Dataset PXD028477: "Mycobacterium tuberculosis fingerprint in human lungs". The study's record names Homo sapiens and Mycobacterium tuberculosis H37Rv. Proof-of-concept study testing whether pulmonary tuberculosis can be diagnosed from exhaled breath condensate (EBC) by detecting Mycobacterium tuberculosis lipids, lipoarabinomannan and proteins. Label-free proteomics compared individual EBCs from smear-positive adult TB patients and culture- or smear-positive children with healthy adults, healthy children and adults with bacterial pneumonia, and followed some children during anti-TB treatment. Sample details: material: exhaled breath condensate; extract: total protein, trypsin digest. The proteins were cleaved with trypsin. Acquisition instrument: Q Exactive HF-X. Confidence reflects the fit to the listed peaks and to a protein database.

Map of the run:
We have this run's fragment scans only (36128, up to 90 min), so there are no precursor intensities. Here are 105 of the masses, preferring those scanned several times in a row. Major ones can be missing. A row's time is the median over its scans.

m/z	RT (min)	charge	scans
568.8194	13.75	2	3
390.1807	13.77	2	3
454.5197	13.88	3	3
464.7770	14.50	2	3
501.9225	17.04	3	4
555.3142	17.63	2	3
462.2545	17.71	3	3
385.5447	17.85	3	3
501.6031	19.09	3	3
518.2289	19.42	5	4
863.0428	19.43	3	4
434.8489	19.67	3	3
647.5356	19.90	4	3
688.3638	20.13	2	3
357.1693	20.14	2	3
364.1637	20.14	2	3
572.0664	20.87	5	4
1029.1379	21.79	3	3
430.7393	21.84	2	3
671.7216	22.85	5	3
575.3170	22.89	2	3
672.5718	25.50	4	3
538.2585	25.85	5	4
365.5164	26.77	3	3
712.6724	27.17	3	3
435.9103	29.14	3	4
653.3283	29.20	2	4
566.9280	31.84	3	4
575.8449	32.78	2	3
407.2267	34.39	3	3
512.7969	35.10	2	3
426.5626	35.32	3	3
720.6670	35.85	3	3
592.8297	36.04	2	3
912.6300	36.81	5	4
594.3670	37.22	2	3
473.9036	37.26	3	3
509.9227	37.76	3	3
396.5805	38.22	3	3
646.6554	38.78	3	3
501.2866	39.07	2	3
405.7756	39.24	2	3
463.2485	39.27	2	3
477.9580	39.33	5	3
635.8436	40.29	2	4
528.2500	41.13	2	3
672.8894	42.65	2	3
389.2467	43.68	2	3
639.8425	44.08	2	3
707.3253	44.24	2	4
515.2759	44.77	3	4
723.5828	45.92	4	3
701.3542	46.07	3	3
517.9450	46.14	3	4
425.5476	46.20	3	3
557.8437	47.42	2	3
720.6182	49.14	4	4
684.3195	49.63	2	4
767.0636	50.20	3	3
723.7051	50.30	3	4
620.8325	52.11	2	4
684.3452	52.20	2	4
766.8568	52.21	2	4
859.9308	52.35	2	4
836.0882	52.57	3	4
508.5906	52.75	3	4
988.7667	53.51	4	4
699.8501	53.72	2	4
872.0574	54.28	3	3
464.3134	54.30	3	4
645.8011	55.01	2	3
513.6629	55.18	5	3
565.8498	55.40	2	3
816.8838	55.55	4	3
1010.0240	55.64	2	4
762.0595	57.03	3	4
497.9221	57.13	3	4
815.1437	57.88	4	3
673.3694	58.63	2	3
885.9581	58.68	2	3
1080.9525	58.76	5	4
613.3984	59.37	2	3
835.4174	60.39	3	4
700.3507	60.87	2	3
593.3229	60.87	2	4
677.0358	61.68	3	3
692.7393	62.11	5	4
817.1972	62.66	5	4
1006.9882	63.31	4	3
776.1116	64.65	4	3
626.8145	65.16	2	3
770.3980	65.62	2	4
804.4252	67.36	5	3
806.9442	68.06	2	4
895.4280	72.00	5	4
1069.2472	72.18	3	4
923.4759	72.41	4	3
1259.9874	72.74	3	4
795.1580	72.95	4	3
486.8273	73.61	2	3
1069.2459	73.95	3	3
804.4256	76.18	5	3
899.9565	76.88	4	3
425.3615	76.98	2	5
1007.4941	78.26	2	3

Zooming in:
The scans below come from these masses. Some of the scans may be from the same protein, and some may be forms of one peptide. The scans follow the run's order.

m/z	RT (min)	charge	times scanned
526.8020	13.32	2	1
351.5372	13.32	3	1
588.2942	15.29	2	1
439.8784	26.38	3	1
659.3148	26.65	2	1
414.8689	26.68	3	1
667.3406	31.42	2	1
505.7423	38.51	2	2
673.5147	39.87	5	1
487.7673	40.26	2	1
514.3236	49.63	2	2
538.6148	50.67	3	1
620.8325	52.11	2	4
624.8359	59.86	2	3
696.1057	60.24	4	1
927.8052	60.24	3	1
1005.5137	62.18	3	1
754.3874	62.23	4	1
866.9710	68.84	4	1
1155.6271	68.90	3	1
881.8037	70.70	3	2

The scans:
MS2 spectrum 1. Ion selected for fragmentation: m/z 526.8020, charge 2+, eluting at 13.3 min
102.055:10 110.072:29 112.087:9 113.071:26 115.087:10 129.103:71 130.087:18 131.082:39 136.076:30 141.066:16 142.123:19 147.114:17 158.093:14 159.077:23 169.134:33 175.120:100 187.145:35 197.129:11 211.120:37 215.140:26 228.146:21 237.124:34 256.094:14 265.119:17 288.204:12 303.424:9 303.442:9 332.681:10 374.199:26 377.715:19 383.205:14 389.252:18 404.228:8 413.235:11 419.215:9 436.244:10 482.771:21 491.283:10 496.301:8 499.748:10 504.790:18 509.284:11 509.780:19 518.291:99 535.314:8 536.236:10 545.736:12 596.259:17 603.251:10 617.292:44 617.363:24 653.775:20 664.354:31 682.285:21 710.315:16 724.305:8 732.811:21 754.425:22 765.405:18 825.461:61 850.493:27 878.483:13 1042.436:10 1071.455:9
Fragment ions: 175.120: y1; 288.204: y2; 389.252: y3; 518.291: y4; 617.363: y5; 754.425: y6; 377.715: y6^2+; 825.461: y7; 413.235: y7^2+; 491.283: y8^2+; 228.146: b2; 436.244: b4; 535.314: b5; 664.354: b6; 332.681: b6^2+; 765.405: b7; 383.205: b7^2+; 878.483: b8; 158.093: y1-NH3; 404.228: y7-H2O^2+; 482.771: y8-NH3^2+; 211.120: b2-NH3; 419.215: b4-NH3; 374.199: b7-H2O^2+; 850.493: a8; 187.145: int. TL-CO; 197.129: int. TL-H2O; 215.140: int. TL; 102.055: Imm-E; 110.072: Imm-H; 112.087: Imm-R-NH3
Putative peptide: ARAHVETLR
Certainty: confident, 99%
Alternatives: none in contention

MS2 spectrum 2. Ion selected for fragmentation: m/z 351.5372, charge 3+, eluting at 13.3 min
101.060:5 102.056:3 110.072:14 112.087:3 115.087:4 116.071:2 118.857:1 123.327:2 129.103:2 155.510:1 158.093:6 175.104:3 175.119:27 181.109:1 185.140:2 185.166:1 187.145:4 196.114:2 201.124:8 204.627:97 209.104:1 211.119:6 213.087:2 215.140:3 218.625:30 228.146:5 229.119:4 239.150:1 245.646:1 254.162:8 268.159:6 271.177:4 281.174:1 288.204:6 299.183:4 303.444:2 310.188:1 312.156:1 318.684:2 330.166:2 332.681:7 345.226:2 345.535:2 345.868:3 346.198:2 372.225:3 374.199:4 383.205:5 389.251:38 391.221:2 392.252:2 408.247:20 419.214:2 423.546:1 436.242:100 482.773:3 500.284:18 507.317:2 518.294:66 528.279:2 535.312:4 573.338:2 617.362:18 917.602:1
The same neutral mass as scan 1, at another charge and at about the same time. Recurring here: scan 1's b5, b6^2+, b7^2+, y1, y2, y3, y4 and y5.
Fragment ions: 175.119: y1; 288.204: y2; 389.251: y3; 518.294: y4; 617.362: y5; 228.146: b2; 299.183: b3; 436.242: b4; 218.625: b4^2+; 535.312: b5; 268.159: b5^2+; 332.681: b6^2+; 383.205: b7^2+; 158.093: y1-NH3; 271.177: y2-NH3; 372.225: y3-NH3; 500.284: y4-H2O; 482.773: y8-NH3^2+; 211.119: b2-NH3; 281.174: b3-H2O; 419.214: b4-NH3; 374.199: b7-H2O^2+; 408.247: a4; 507.317: a5; 345.535: parent-H2O^3+; 181.109: int. AH-CO; 187.145: int. TL-CO; 201.124: int. VE-CO; 209.104: int. AH; 215.140: int. TL; 229.119: int. VE; 312.156: int. VET-H2O; 330.166: int. VET; 102.056: Imm-E; 110.072: Imm-H; 112.087: Imm-R-NH3
Putative peptide: ARAHVETLR
Certainty: confident, 99%
Alternatives: none in contention

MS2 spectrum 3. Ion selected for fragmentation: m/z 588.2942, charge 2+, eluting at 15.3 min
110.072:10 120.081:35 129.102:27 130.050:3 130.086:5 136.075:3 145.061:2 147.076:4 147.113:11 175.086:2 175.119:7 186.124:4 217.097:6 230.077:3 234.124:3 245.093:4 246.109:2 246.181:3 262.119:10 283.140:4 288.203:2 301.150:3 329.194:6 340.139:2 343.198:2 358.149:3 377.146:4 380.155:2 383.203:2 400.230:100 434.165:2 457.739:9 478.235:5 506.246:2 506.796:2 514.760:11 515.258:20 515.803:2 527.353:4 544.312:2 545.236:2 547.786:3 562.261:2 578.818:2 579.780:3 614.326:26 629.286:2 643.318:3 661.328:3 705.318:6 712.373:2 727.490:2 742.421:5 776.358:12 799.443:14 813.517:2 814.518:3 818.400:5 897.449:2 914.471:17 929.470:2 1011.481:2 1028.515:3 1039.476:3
Fragment ions: 175.119: y1; 400.230: y4; 515.258: y5; 614.326: y6; 742.421: y7; 799.443: y8; 914.471: y9; 457.739: y9^2+; 1028.515: y10; 514.760: y10^2+; 262.119: b2; 377.146: b3; 434.165: b4; 562.261: b5; 661.328: b6; 776.358: b7; 383.203: y4-NH3; 897.449: y9-NH3; 1011.481: y10-NH3; 506.246: y10-NH3^2+; 245.093: b2-NH3; 545.236: b5-NH3; 643.318: b6-H2O; 234.124: a2; 579.780: parent-NH3^2+; 186.124: int. GK; 230.077: int. ND; 301.150: int. DGK; 343.198: int. KVD; 120.081: Imm-F
Putative peptide: FNDGKVDPAGR
Certainty: confident, 99%
Alternatives: none in contention

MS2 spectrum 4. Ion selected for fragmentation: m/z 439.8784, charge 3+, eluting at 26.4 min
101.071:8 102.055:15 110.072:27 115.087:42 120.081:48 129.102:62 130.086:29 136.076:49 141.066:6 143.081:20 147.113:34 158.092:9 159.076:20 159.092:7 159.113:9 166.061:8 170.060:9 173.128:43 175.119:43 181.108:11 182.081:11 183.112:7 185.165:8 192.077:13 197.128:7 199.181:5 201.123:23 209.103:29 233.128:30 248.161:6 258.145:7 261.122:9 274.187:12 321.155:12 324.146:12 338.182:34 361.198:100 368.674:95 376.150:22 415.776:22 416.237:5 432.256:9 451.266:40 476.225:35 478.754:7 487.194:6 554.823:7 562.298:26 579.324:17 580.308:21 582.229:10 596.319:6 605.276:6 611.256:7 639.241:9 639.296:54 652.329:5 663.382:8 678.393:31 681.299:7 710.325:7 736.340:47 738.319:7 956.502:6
Fragment ions: 175.119: y1; 338.182: y2; 451.266: y3; 580.308: y4; 324.146: b2; 738.319: b5; 158.092: y1-NH3; 321.155: y2-NH3; 562.298: y4-H2O; 710.325: a5; 102.055: Imm-E; 110.072: Imm-H; 136.076: Imm-Y; 159.092: Imm-W
Putative peptide: WHE[+57.0215]EVEIYR
Certainty: doubtful, 35%
Alternatives: WHEE[+57.0215]VEIYR, doubtful, 35%
The fragments leave the site open.

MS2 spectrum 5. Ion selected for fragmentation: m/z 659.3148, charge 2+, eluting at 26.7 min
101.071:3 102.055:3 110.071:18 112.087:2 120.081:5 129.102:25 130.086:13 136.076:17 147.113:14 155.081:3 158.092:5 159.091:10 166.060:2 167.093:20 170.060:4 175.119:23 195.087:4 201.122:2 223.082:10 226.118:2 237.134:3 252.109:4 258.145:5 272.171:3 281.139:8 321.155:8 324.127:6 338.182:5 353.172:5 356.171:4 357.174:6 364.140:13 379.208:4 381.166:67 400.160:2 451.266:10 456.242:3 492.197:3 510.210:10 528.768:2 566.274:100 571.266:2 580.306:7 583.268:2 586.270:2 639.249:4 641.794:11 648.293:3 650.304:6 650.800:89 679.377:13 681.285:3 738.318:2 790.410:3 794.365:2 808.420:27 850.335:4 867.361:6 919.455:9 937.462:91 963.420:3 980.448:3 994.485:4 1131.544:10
Fragment ions: 175.119: y1; 338.182: y2; 451.266: y3; 580.306: y4; 679.377: y5; 808.420: y6; 937.462: y7; 1131.544: y8; 566.274: y8^2+; 381.166: b2; 510.210: b3; 639.249: b4; 738.318: b5; 867.361: b6; 980.448: b7; 158.092: y1-NH3; 321.155: y2-NH3; 790.410: y6-H2O; 919.455: y7-H2O; 492.197: b3-H2O; 353.172: a2; 650.304: parent-H2O^2+; 650.800: parent-NH3^2+; 102.055: Imm-E; 110.071: Imm-H; 112.087: Imm-R-NH3; 136.076: Imm-Y; 159.091: Imm-W
Putative peptide: WH[+57.0215]EEVEIYR
Certainty: leaning, 75%
Alternatives: none in contention

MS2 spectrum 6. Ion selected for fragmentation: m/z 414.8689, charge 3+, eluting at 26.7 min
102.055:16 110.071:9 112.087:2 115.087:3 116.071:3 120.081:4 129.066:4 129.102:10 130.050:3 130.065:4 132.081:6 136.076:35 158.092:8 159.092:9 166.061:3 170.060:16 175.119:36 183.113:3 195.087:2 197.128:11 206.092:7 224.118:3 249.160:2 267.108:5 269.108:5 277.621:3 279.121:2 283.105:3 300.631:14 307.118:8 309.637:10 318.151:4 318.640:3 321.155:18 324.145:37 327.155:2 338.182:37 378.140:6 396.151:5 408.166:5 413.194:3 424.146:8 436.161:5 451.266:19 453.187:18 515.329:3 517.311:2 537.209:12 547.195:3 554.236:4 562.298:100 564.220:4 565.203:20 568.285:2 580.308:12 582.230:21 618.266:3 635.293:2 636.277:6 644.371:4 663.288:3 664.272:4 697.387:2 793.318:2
Fragment ions: 175.119: y1; 338.182: y2; 451.266: y3; 562.298: y4; 324.145: b2; 453.187: b3; 582.230: b4; 158.092: y1-NH3; 321.155: y2-NH3; 564.220: b4-H2O; 663.288: b5-H2O; 554.236: a4; 267.108: int. HE; 378.140: int. HEE-H2O; 396.151: int. HEE; 102.055: Imm-E; 110.071: Imm-H; 112.087: Imm-R-NH3; 136.076: Imm-Y; 159.092: Imm-W
Putative peptide: WHEEVE[-18.0106]IYR
Certainty: leaning, 80%
Alternatives: WHEE[-18.0106]VEIYR, doubtful, 5%
The fragments leave the site open.

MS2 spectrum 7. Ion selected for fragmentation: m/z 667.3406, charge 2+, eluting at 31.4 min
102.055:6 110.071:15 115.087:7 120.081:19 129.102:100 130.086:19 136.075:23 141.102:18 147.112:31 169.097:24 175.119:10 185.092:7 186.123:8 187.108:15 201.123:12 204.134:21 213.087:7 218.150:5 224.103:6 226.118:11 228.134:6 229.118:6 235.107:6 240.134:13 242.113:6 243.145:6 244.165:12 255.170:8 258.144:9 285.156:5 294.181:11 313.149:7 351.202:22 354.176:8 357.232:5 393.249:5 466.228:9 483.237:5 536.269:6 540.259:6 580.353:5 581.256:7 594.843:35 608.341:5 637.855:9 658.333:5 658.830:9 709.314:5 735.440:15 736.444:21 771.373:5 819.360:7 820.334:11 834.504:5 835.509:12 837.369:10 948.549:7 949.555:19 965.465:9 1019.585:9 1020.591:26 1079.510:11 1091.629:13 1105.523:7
Fragment ions: 147.112: y1; 204.134: y2; 351.202: y3; 466.228: y4; 581.256: y5; 709.314: y6; 837.369: y7; 965.465: y8; 483.237: y8^2+; 1079.510: y9; 540.259: y9^2+; 255.170: b2; 129.102: y1-H2O; 130.086: y1-NH3; 186.123: y2-H2O; 187.108: y2-NH3; 819.360: y7-H2O; 608.341: b5-NH3; 658.333: parent-H2O^2+; 658.830: parent-NH3^2+; 120.081: Imm-F
Putative peptide: [+27.9949]-ILNKQQDDFGK
Certainty: fairly confident, 90%
Alternatives: none in contention

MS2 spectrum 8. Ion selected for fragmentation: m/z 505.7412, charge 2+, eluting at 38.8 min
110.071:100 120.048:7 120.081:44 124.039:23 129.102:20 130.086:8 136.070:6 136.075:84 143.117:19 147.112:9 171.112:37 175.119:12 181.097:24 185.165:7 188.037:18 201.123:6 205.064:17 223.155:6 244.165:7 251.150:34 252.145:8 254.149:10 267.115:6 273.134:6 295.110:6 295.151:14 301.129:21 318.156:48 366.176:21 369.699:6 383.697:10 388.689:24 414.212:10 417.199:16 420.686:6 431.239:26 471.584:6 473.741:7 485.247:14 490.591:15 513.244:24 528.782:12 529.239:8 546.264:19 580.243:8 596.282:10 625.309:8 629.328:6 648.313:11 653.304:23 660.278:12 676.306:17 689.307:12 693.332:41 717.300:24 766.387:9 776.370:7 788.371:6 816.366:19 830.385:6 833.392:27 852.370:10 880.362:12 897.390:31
Fragment ions: 580.243: y5; 693.332: y6; 897.390: y8; 171.112: b2; 788.371: b7; 676.306: y6-NH3; 776.370: y7-CH4SO; 833.392: y8-CH4SO; 880.362: y8-NH3; 254.149: b3-CH4SO; 143.117: a2; 473.741: parent-CH4SO^2+; 120.081: Imm-F
Putative peptide: IGM[+15.9949]IGWNFG
Certainty: leaning, 80%
Alternatives: IGMIGW[+15.9949]NFG, doubtful, 15%
The fragments leave the site open.
Protein: Protein-glutamine gamma-glutamyltransferase E (TGM3, Q08188)

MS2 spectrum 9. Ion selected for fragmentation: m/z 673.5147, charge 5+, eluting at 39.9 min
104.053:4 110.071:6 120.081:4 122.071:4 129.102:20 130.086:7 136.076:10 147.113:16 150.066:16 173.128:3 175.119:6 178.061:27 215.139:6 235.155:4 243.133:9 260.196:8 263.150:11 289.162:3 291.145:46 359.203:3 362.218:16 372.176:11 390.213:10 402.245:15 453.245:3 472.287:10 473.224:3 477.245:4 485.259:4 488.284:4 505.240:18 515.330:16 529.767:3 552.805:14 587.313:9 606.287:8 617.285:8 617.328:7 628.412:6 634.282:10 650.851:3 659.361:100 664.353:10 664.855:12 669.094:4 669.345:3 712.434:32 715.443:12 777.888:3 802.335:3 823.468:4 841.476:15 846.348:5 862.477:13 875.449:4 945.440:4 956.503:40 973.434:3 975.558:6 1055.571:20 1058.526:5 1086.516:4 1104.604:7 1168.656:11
Fragment ions: 175.119: y1; 289.162: y2; 402.245: y3; 515.330: y4; 628.412: y5; 715.443: y6; 129.102: a2; 104.053: Imm-M; 136.076: Imm-Y
Putative peptide: VGTRC[+119.0041]C[+57.0215]TKPESERM[+15.9949]PC[+57.0215]TEDYLSLILNR
Certainty: doubtful, 25%
Alternatives: none in contention

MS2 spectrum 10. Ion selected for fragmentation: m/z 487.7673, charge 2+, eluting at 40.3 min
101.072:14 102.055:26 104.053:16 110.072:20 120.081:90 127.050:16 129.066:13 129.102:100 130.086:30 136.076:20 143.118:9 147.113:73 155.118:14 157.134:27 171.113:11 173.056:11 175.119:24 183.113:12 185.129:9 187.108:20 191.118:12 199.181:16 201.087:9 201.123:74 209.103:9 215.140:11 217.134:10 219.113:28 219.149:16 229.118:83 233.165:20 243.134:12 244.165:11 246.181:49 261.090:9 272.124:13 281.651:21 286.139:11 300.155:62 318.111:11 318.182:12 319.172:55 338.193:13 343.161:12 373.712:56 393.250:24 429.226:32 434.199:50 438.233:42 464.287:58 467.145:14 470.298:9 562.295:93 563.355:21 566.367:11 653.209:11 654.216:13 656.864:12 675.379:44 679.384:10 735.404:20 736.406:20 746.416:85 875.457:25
Fragment ions: 175.119: y1; 319.172: y3; 434.199: y4; 562.295: y5; 281.651: y5^2+; 675.379: y6; 338.193: y6^2+; 746.416: y7; 373.712: y7^2+; 875.457: y8; 438.233: y8^2+; 229.118: b2; 300.155: b3; 429.226: y8-H2O^2+; 201.123: a2; 157.134: int. AI-CO; 185.129: int. AI; 201.087: int. EA; 102.055: Imm-E
Putative peptide: VEAIKDSGR
Certainty: confident, 99%
Alternatives: none in contention

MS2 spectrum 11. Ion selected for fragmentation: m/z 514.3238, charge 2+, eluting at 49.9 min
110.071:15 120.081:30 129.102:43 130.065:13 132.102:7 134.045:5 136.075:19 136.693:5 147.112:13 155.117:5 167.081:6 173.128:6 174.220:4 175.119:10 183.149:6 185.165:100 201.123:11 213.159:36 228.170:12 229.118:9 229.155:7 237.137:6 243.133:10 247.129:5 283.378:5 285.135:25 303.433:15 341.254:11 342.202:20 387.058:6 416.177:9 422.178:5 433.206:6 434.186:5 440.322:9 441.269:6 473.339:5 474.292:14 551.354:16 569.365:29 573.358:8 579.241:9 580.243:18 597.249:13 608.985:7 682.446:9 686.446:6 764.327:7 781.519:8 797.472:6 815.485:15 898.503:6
Fragment ions: 134.045: y1; 247.129: y2; 474.292: y4; 573.358: y5; 686.446: y6; 815.485: y7; 213.159: b2; 342.202: b3; 682.446: b6; 781.519: b7; 229.118: y2-H2O; 797.472: y7-H2O; 185.165: a2; 341.254: int. LVK; 440.322: int. LVKV; 441.269: int. VELV
Putative peptide: IVELVKVLD
Certainty: confident, 99%
Alternatives: none in contention

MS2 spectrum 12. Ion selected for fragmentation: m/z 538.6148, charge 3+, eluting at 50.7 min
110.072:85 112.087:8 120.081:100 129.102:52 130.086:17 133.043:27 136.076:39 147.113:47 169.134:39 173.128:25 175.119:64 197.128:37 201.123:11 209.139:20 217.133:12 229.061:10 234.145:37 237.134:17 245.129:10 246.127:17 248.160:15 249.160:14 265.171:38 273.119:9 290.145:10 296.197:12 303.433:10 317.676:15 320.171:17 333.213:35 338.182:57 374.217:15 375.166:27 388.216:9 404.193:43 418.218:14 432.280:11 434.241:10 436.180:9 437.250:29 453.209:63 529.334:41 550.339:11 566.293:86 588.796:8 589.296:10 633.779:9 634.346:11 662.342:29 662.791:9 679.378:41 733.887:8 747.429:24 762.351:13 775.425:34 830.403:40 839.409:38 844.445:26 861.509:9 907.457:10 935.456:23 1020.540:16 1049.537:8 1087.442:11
Fragment ions: 175.119: y1; 290.145: y2; 453.209: y3; 566.293: y4; 679.378: y5; 839.409: y6; 733.887: y11^2+; 418.218: b3; 662.342: b5; 775.425: b6; 388.216: b6^2+; 935.456: b7; 273.119: y2-NH3; 436.180: y3-NH3; 634.346: a5; 747.429: a6; 907.457: a7; 112.087: Imm-R-NH3; 120.081: Imm-F; 133.043: Imm-C(cam); 136.076: Imm-Y
Putative peptide: FNRPFLC[+57.0215]ILYDR
Certainty: confident, 99%
Alternatives: none in contention

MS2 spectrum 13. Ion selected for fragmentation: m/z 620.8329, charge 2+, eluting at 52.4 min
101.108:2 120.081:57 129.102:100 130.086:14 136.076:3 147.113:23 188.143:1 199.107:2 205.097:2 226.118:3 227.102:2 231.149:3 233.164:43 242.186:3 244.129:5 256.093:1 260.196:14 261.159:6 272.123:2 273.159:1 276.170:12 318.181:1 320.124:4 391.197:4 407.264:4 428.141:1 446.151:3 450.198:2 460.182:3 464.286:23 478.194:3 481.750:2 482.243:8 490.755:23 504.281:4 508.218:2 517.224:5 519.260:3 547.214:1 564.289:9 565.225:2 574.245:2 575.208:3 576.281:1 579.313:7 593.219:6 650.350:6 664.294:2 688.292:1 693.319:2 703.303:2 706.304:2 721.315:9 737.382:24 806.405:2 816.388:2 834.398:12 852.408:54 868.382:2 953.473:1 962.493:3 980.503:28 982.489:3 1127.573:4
Fragment ions: 147.113: y1; 260.196: y2; 407.264: y3; 464.286: y4; 579.313: y5; 650.350: y6; 737.382: y7; 852.408: y8; 980.503: y9; 490.755: y9^2+; 1127.573: y10; 564.289: y10^2+; 261.159: b2; 504.281: b4; 834.398: b8; 129.102: y1-H2O; 130.086: y1-NH3; 242.186: y2-H2O; 962.493: y9-H2O; 481.750: y9-H2O^2+; 482.243: y9-NH3^2+; 816.388: b8-H2O; 233.164: a2; 806.405: a8; 205.097: int. GF; 244.129: int. KD; 276.170: int. FK; 318.181: int. GFL; 320.124: int. DGF; 391.197: int. FKD; 101.108: Imm-K; 120.081: Imm-F
Putative peptide: LFKDSADGFLK
Certainty: confident, 99%
Alternatives: none in contention

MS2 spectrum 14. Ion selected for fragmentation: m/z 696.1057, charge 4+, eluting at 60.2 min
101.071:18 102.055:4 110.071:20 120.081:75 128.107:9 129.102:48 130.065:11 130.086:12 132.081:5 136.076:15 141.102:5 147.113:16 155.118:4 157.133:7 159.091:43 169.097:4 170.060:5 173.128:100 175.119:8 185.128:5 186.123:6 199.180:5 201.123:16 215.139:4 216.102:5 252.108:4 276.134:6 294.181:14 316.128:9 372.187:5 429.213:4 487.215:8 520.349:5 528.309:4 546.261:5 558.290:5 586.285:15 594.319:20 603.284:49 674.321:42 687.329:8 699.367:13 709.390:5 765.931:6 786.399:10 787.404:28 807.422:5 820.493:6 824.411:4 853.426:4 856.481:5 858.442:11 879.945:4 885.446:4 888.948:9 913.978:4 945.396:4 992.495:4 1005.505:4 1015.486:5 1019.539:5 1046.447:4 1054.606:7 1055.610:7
Fragment ions: 175.119: y1; 546.261: y4; 603.284: y5; 674.321: y6; 787.404: y7; 858.442: y8; 1005.505: y9; 945.396: b9; 1046.447: b10; 853.426: b16^2+; 888.948: b17^2+; 879.945: b17-H2O^2+; 102.055: a1; 101.071: Imm-Q; 110.071: Imm-H; 120.081: Imm-F; 136.076: Imm-Y
Putative peptide: EGSQGSHVYTKALLAYAFALAGNQER
Certainty: fairly confident, 90%
Alternatives: none in contention

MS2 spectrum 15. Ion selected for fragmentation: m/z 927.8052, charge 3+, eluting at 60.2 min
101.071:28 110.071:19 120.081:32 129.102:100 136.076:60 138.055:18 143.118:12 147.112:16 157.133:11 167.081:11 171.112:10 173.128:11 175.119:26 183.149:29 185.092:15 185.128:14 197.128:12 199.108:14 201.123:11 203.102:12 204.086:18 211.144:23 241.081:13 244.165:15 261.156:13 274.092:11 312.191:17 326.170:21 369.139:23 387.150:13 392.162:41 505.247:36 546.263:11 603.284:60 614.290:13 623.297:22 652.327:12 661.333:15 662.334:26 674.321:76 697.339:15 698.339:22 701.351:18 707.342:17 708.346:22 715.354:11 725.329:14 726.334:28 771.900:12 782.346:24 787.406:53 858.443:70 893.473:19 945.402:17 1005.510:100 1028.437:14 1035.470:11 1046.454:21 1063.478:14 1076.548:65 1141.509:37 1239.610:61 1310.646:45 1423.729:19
The same neutral mass as scan 14, at another charge and at about the same time. The peaks in common include scan 14's b10, y1, y4, y5, y6, y7, y8 and y9.
Fragment ions: 175.119: y1; 546.263: y4; 603.284: y5; 674.321: y6; 787.406: y7; 858.443: y8; 1005.510: y9; 1076.548: y10; 1239.610: y11; 1310.646: y12; 1423.729: y13; 782.346: b8; 945.402: b9; 1046.454: b10; 623.297: b12^2+; 771.900: b15^2+; 1028.437: b10-H2O; 614.290: b12-H2O^2+; 157.133: int. AL-CO; 185.128: int. AL; 101.071: Imm-Q; 110.071: Imm-H; 120.081: Imm-F; 136.076: Imm-Y
Putative peptide: EGSQGSHVYTKALLAYAFALAGNQER
Certainty: confident, 99%
Alternatives: none in contention

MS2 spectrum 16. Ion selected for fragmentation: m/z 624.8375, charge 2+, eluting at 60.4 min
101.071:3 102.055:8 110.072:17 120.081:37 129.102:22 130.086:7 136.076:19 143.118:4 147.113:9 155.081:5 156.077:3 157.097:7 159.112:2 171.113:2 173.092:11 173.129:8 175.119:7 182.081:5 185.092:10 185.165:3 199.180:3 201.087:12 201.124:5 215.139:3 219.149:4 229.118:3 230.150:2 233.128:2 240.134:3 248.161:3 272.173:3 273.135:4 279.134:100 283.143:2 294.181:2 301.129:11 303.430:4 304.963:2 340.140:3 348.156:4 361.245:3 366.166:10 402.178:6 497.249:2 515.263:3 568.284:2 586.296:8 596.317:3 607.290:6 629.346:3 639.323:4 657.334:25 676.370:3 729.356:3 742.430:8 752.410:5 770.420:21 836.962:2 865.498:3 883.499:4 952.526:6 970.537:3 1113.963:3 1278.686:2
Fragment ions: 182.081: y1; 279.134: y2; 366.166: y3; 301.129: b2; 402.178: b3; 515.263: b4; 586.296: b5; 657.334: b6; 770.420: b7; 883.499: b8; 970.537: b9; 348.156: y3-H2O; 497.249: b4-H2O; 568.284: b5-H2O; 639.323: b6-H2O; 752.410: b7-H2O; 865.498: b8-H2O; 952.526: b9-H2O; 273.135: a2; 742.430: a7; 157.097: int. SP-CO; 173.129: int. LS-CO; 185.092: int. SP; 201.124: int. LS; 215.139: int. TI; 110.072: Imm-H; 136.076: Imm-Y
Putative peptide: HYTIAALLSPY
Certainty: confident, 99%
Alternatives: none in contention

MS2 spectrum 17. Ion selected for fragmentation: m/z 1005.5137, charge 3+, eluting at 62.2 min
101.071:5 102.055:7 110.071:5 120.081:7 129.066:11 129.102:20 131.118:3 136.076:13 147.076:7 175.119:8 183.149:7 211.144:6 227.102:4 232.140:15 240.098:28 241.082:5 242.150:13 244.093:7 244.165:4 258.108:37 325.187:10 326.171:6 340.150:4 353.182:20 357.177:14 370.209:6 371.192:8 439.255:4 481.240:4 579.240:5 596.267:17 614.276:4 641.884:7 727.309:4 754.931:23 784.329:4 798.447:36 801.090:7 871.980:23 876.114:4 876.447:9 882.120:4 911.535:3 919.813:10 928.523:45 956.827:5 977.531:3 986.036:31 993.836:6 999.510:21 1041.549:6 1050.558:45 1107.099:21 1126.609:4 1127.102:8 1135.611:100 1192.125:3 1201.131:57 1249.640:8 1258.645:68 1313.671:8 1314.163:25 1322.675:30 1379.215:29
Fragment ions: 175.119: y1; 232.140: y2; 798.447: y8; 911.535: y9; 641.884: y12^2+; 754.931: y14^2+; 871.980: y16^2+; 928.523: y17^2+; 986.036: y18^2+; 1050.558: y19^2+; 1107.099: y20^2+; 1135.611: y21^2+; 1201.131: y22^2+; 1258.645: y23^2+; 1322.675: y24^2+; 882.120: y24^3+; 1379.215: y25^2+; 919.813: y25^3+; 258.108: b2; 371.192: b3; 614.276: b5; 977.531: y18-NH3^2+; 1041.549: y19-H2O^2+; 1126.609: y21-H2O^2+; 1127.102: y21-NH3^2+; 1192.125: y22-H2O^2+; 1249.640: y23-H2O^2+; 1313.671: y24-H2O^2+; 1314.163: y24-NH3^2+; 240.098: b2-H2O; 241.082: b2-NH3; 353.182: b3-H2O; 481.240: b4-H2O; 596.267: b5-H2O; 727.309: b6-H2O; 784.329: b7-H2O; 102.055: a1; 999.510: parent-H2O^3+; 183.149: int. LP-CO; 211.144: int. LP; 227.102: int. PE; 242.150: int. QL; 244.093: int. QD; 357.177: int. LQD; 370.209: int. QLQ; 101.071: Imm-Q; 120.081: Imm-F
Putative peptide: EQLQDMGLEDLFSPEKSRLPGIVAEGR
Certainty: confident, 99%
Alternatives: none in contention

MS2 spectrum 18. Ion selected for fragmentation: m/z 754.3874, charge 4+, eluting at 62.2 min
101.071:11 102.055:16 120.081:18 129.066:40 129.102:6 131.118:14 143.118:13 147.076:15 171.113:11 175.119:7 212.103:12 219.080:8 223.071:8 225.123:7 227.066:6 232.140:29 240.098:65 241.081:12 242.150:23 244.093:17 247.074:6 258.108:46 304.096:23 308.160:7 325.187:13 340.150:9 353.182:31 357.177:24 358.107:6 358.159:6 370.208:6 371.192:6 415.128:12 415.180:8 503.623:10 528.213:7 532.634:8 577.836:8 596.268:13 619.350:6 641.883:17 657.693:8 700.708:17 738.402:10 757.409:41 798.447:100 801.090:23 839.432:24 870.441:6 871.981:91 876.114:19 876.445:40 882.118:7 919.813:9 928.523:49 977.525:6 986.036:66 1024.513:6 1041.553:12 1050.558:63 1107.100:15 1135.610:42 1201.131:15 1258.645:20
Same neutral mass as scan 17, in a different charge state and at about the same time. Recurring here: scan 17's y18^2+, y19^2+, y20^2+, y21^2+, y22^2+, y23^2+, y24^3+ and y25^3+.
Fragment ions: 175.119: y1; 232.140: y2; 798.447: y8; 577.836: y11^2+; 641.883: y12^2+; 503.623: y14^3+; 532.634: y15^3+; 871.981: y16^2+; 928.523: y17^2+; 619.350: y17^3+; 986.036: y18^2+; 657.693: y18^3+; 1050.558: y19^2+; 700.708: y19^3+; 1107.100: y20^2+; 738.402: y20^3+; 1135.610: y21^2+; 757.409: y21^3+; 1201.131: y22^2+; 801.090: y22^3+; 1258.645: y23^2+; 839.432: y23^3+; 882.118: y24^3+; 919.813: y25^3+; 258.108: b2; 371.192: b3; 977.525: y18-NH3^2+; 1041.553: y19-H2O^2+; 240.098: b2-H2O; 241.081: b2-NH3; 353.182: b3-H2O; 596.268: b5-H2O; 102.055: a1; 143.118: int. GL-CO; 171.113: int. GL; 219.080: int. DM-CO; 242.150: int. QL; 244.093: int. QD; 247.074: int. DM; 304.096: int. DMG; 340.150: int. LED-H2O; 357.177: int. LQD; 358.159: int. LED; 370.208: int. QLQ; 415.180: int. GLED; 101.071: Imm-Q; 120.081: Imm-F
Putative peptide: EQLQDMGLEDLFSPEKSRLPGIVAEGR
Certainty: confident, 99%
Alternatives: none in contention

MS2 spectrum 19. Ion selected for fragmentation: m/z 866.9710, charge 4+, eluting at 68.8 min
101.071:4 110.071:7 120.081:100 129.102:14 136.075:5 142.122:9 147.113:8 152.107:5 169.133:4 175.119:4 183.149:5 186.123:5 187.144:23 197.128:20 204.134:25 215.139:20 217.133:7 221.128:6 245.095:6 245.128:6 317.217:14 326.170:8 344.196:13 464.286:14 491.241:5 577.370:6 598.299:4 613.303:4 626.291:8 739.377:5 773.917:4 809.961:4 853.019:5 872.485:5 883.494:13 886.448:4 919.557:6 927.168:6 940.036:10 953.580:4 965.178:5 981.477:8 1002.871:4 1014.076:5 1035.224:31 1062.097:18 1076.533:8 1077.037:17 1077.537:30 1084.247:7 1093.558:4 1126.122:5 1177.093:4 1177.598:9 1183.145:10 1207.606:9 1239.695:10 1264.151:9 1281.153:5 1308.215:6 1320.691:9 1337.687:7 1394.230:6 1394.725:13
Fragment ions: 147.113: y1; 204.134: y2; 317.217: y3; 464.286: y4; 577.370: y5; 919.557: y9; 809.961: y15^2+; 883.494: y16^2+; 940.036: y17^2+; 1062.097: y19^2+; 1126.122: y20^2+; 1183.145: y21^2+; 1239.695: y22^2+; 1308.215: y23^2+; 872.485: y23^3+; 965.178: y25^3+; 1002.871: y26^3+; 1035.224: y27^3+; 1084.247: y28^3+; 215.139: b2; 129.102: y1-H2O; 186.123: y2-H2O; 197.128: b2-H2O; 344.196: b3-H2O; 187.144: a2; 217.133: int. FP-CO; 245.128: int. FP; 326.170: int. PLD; 626.291: int. PLDYH; 739.377: int. PLDYHL; 101.071: Imm-Q; 110.071: Imm-H; 120.081: Imm-F; 136.075: Imm-Y
Putative peptide: LTFPLDYHLNQPFIFVLRDTDTGALLFIGK
Certainty: confident, 98%
Alternatives: none in contention

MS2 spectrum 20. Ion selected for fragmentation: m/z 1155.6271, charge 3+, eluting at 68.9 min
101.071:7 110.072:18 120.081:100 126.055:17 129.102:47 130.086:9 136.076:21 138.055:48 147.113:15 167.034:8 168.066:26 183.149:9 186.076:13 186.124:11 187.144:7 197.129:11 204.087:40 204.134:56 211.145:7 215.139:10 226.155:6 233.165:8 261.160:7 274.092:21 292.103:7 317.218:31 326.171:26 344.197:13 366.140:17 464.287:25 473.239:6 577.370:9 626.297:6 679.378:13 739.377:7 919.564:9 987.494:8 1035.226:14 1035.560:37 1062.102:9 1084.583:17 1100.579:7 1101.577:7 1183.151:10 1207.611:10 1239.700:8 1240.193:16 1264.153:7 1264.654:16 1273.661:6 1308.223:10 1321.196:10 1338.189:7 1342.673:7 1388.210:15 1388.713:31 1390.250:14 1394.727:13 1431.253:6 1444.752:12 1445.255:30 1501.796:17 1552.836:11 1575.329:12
Same neutral mass as scan 19, at another charge and at about the same time. Recurring here: scan 19's y4, y5, y9, y19^2+, y21^2+, y22^2+, y23^2+ and y27^3+.
Fragment ions: 147.113: y1; 204.134: y2; 317.218: y3; 464.287: y4; 577.370: y5; 919.564: y9; 1062.102: y19^2+; 1183.151: y21^2+; 1239.700: y22^2+; 1308.223: y23^2+; 1035.226: y27^3+; 215.139: b2; 987.494: b8; 1100.579: b9; 1342.673: b11; 1273.661: b21^2+; 1388.210: b24^2+; 1444.752: b25^2+; 129.102: y1-H2O; 130.086: y1-NH3; 186.124: y2-H2O; 197.129: b2-H2O; 344.197: b3-H2O; 1264.654: b21-H2O^2+; 187.144: a2; 183.149: int. PL-CO; 211.145: int. PL; 233.165: int. FI-CO; 261.160: int. FI; 326.171: int. PLD; 473.239: int. FPLD; 626.297: int. PLDYH; 739.377: int. PLDYHL; 101.071: Imm-Q; 110.072: Imm-H; 120.081: Imm-F; 136.076: Imm-Y; 1035.560: y27^3+ isotope; 1101.577: b9 isotope; 1240.193: y22^2+ isotope; 1388.713: b24^2+ isotope; 1445.255: b25^2+ isotope
Putative peptide: LTFPLDYHLNQPFIFVLRDTDTGALLFIGK
Certainty: fairly confident, 90%
Alternatives: none in contention

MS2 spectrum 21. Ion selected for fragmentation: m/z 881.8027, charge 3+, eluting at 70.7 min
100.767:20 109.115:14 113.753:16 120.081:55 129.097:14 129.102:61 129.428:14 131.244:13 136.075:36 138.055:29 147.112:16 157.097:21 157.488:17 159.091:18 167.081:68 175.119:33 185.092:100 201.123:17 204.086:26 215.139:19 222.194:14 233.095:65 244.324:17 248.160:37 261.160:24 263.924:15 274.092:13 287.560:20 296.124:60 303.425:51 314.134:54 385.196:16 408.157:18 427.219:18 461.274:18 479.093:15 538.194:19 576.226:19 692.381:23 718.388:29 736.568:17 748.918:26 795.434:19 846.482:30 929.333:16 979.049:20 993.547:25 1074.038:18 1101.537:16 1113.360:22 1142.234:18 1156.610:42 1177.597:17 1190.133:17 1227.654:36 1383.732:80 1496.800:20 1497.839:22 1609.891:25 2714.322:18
Fragment ions: 147.112: y1; 248.160: y2; 718.388: y6; 846.482: y7; 993.547: y8; 1156.610: y9; 1227.654: y10; 1383.732: y12; 692.381: y12^2+; 1496.800: y13; 748.918: y13^2+; 1609.891: y14; 979.049: y17^2+; 129.102: y1-H2O; 233.095: a2; 296.124: int. PSE-H2O; 314.134: int. PSE; 427.219: int. PSEI; 461.274: int. ISIF; 120.081: Imm-F; 136.075: Imm-Y; 159.091: Imm-W
Putative peptide: EMPSEISIFLLGVAYFKGQWVTK
Certainty: confident, 99%
Alternatives: none in contention

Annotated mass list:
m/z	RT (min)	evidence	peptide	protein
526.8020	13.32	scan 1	ARAHVETLR	-
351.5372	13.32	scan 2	ARAHVETLR	-
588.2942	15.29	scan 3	FNDGKVDPAGR	-
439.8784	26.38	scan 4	WHE[+57.0215]EVEIYR (only a guess)	-
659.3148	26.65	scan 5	WH[+57.0215]EEVEIYR (uncertain)	-
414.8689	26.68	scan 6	WHEEVE[-18.0106]IYR (site uncertain)	-
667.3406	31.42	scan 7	[+27.9949]-ILNKQQDDFGK	-
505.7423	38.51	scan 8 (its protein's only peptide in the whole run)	IGM[+15.9949]IGWNFG (site uncertain)	TGM3 (rests on one peptide)
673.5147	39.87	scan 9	VGTRC[+119.0041]C[+57.0215]TKPESERM[+15.9949]PC[+57.0215]TEDYLSLILNR (only a guess)	-
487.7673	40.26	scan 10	VEAIKDSGR	-
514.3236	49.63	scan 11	IVELVKVLD	-
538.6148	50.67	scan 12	FNRPFLC[+57.0215]ILYDR	-
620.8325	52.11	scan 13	LFKDSADGFLK	-
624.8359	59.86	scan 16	HYTIAALLSPY	-
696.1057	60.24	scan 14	EGSQGSHVYTKALLAYAFALAGNQER	-
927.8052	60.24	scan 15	EGSQGSHVYTKALLAYAFALAGNQER	-
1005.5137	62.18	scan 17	EQLQDMGLEDLFSPEKSRLPGIVAEGR	-
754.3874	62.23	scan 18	EQLQDMGLEDLFSPEKSRLPGIVAEGR	-
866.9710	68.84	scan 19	LTFPLDYHLNQPFIFVLRDTDTGALLFIGK	-
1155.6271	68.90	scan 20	LTFPLDYHLNQPFIFVLRDTDTGALLFIGK	-
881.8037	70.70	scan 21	EMPSEISIFLLGVAYFKGQWVTK	-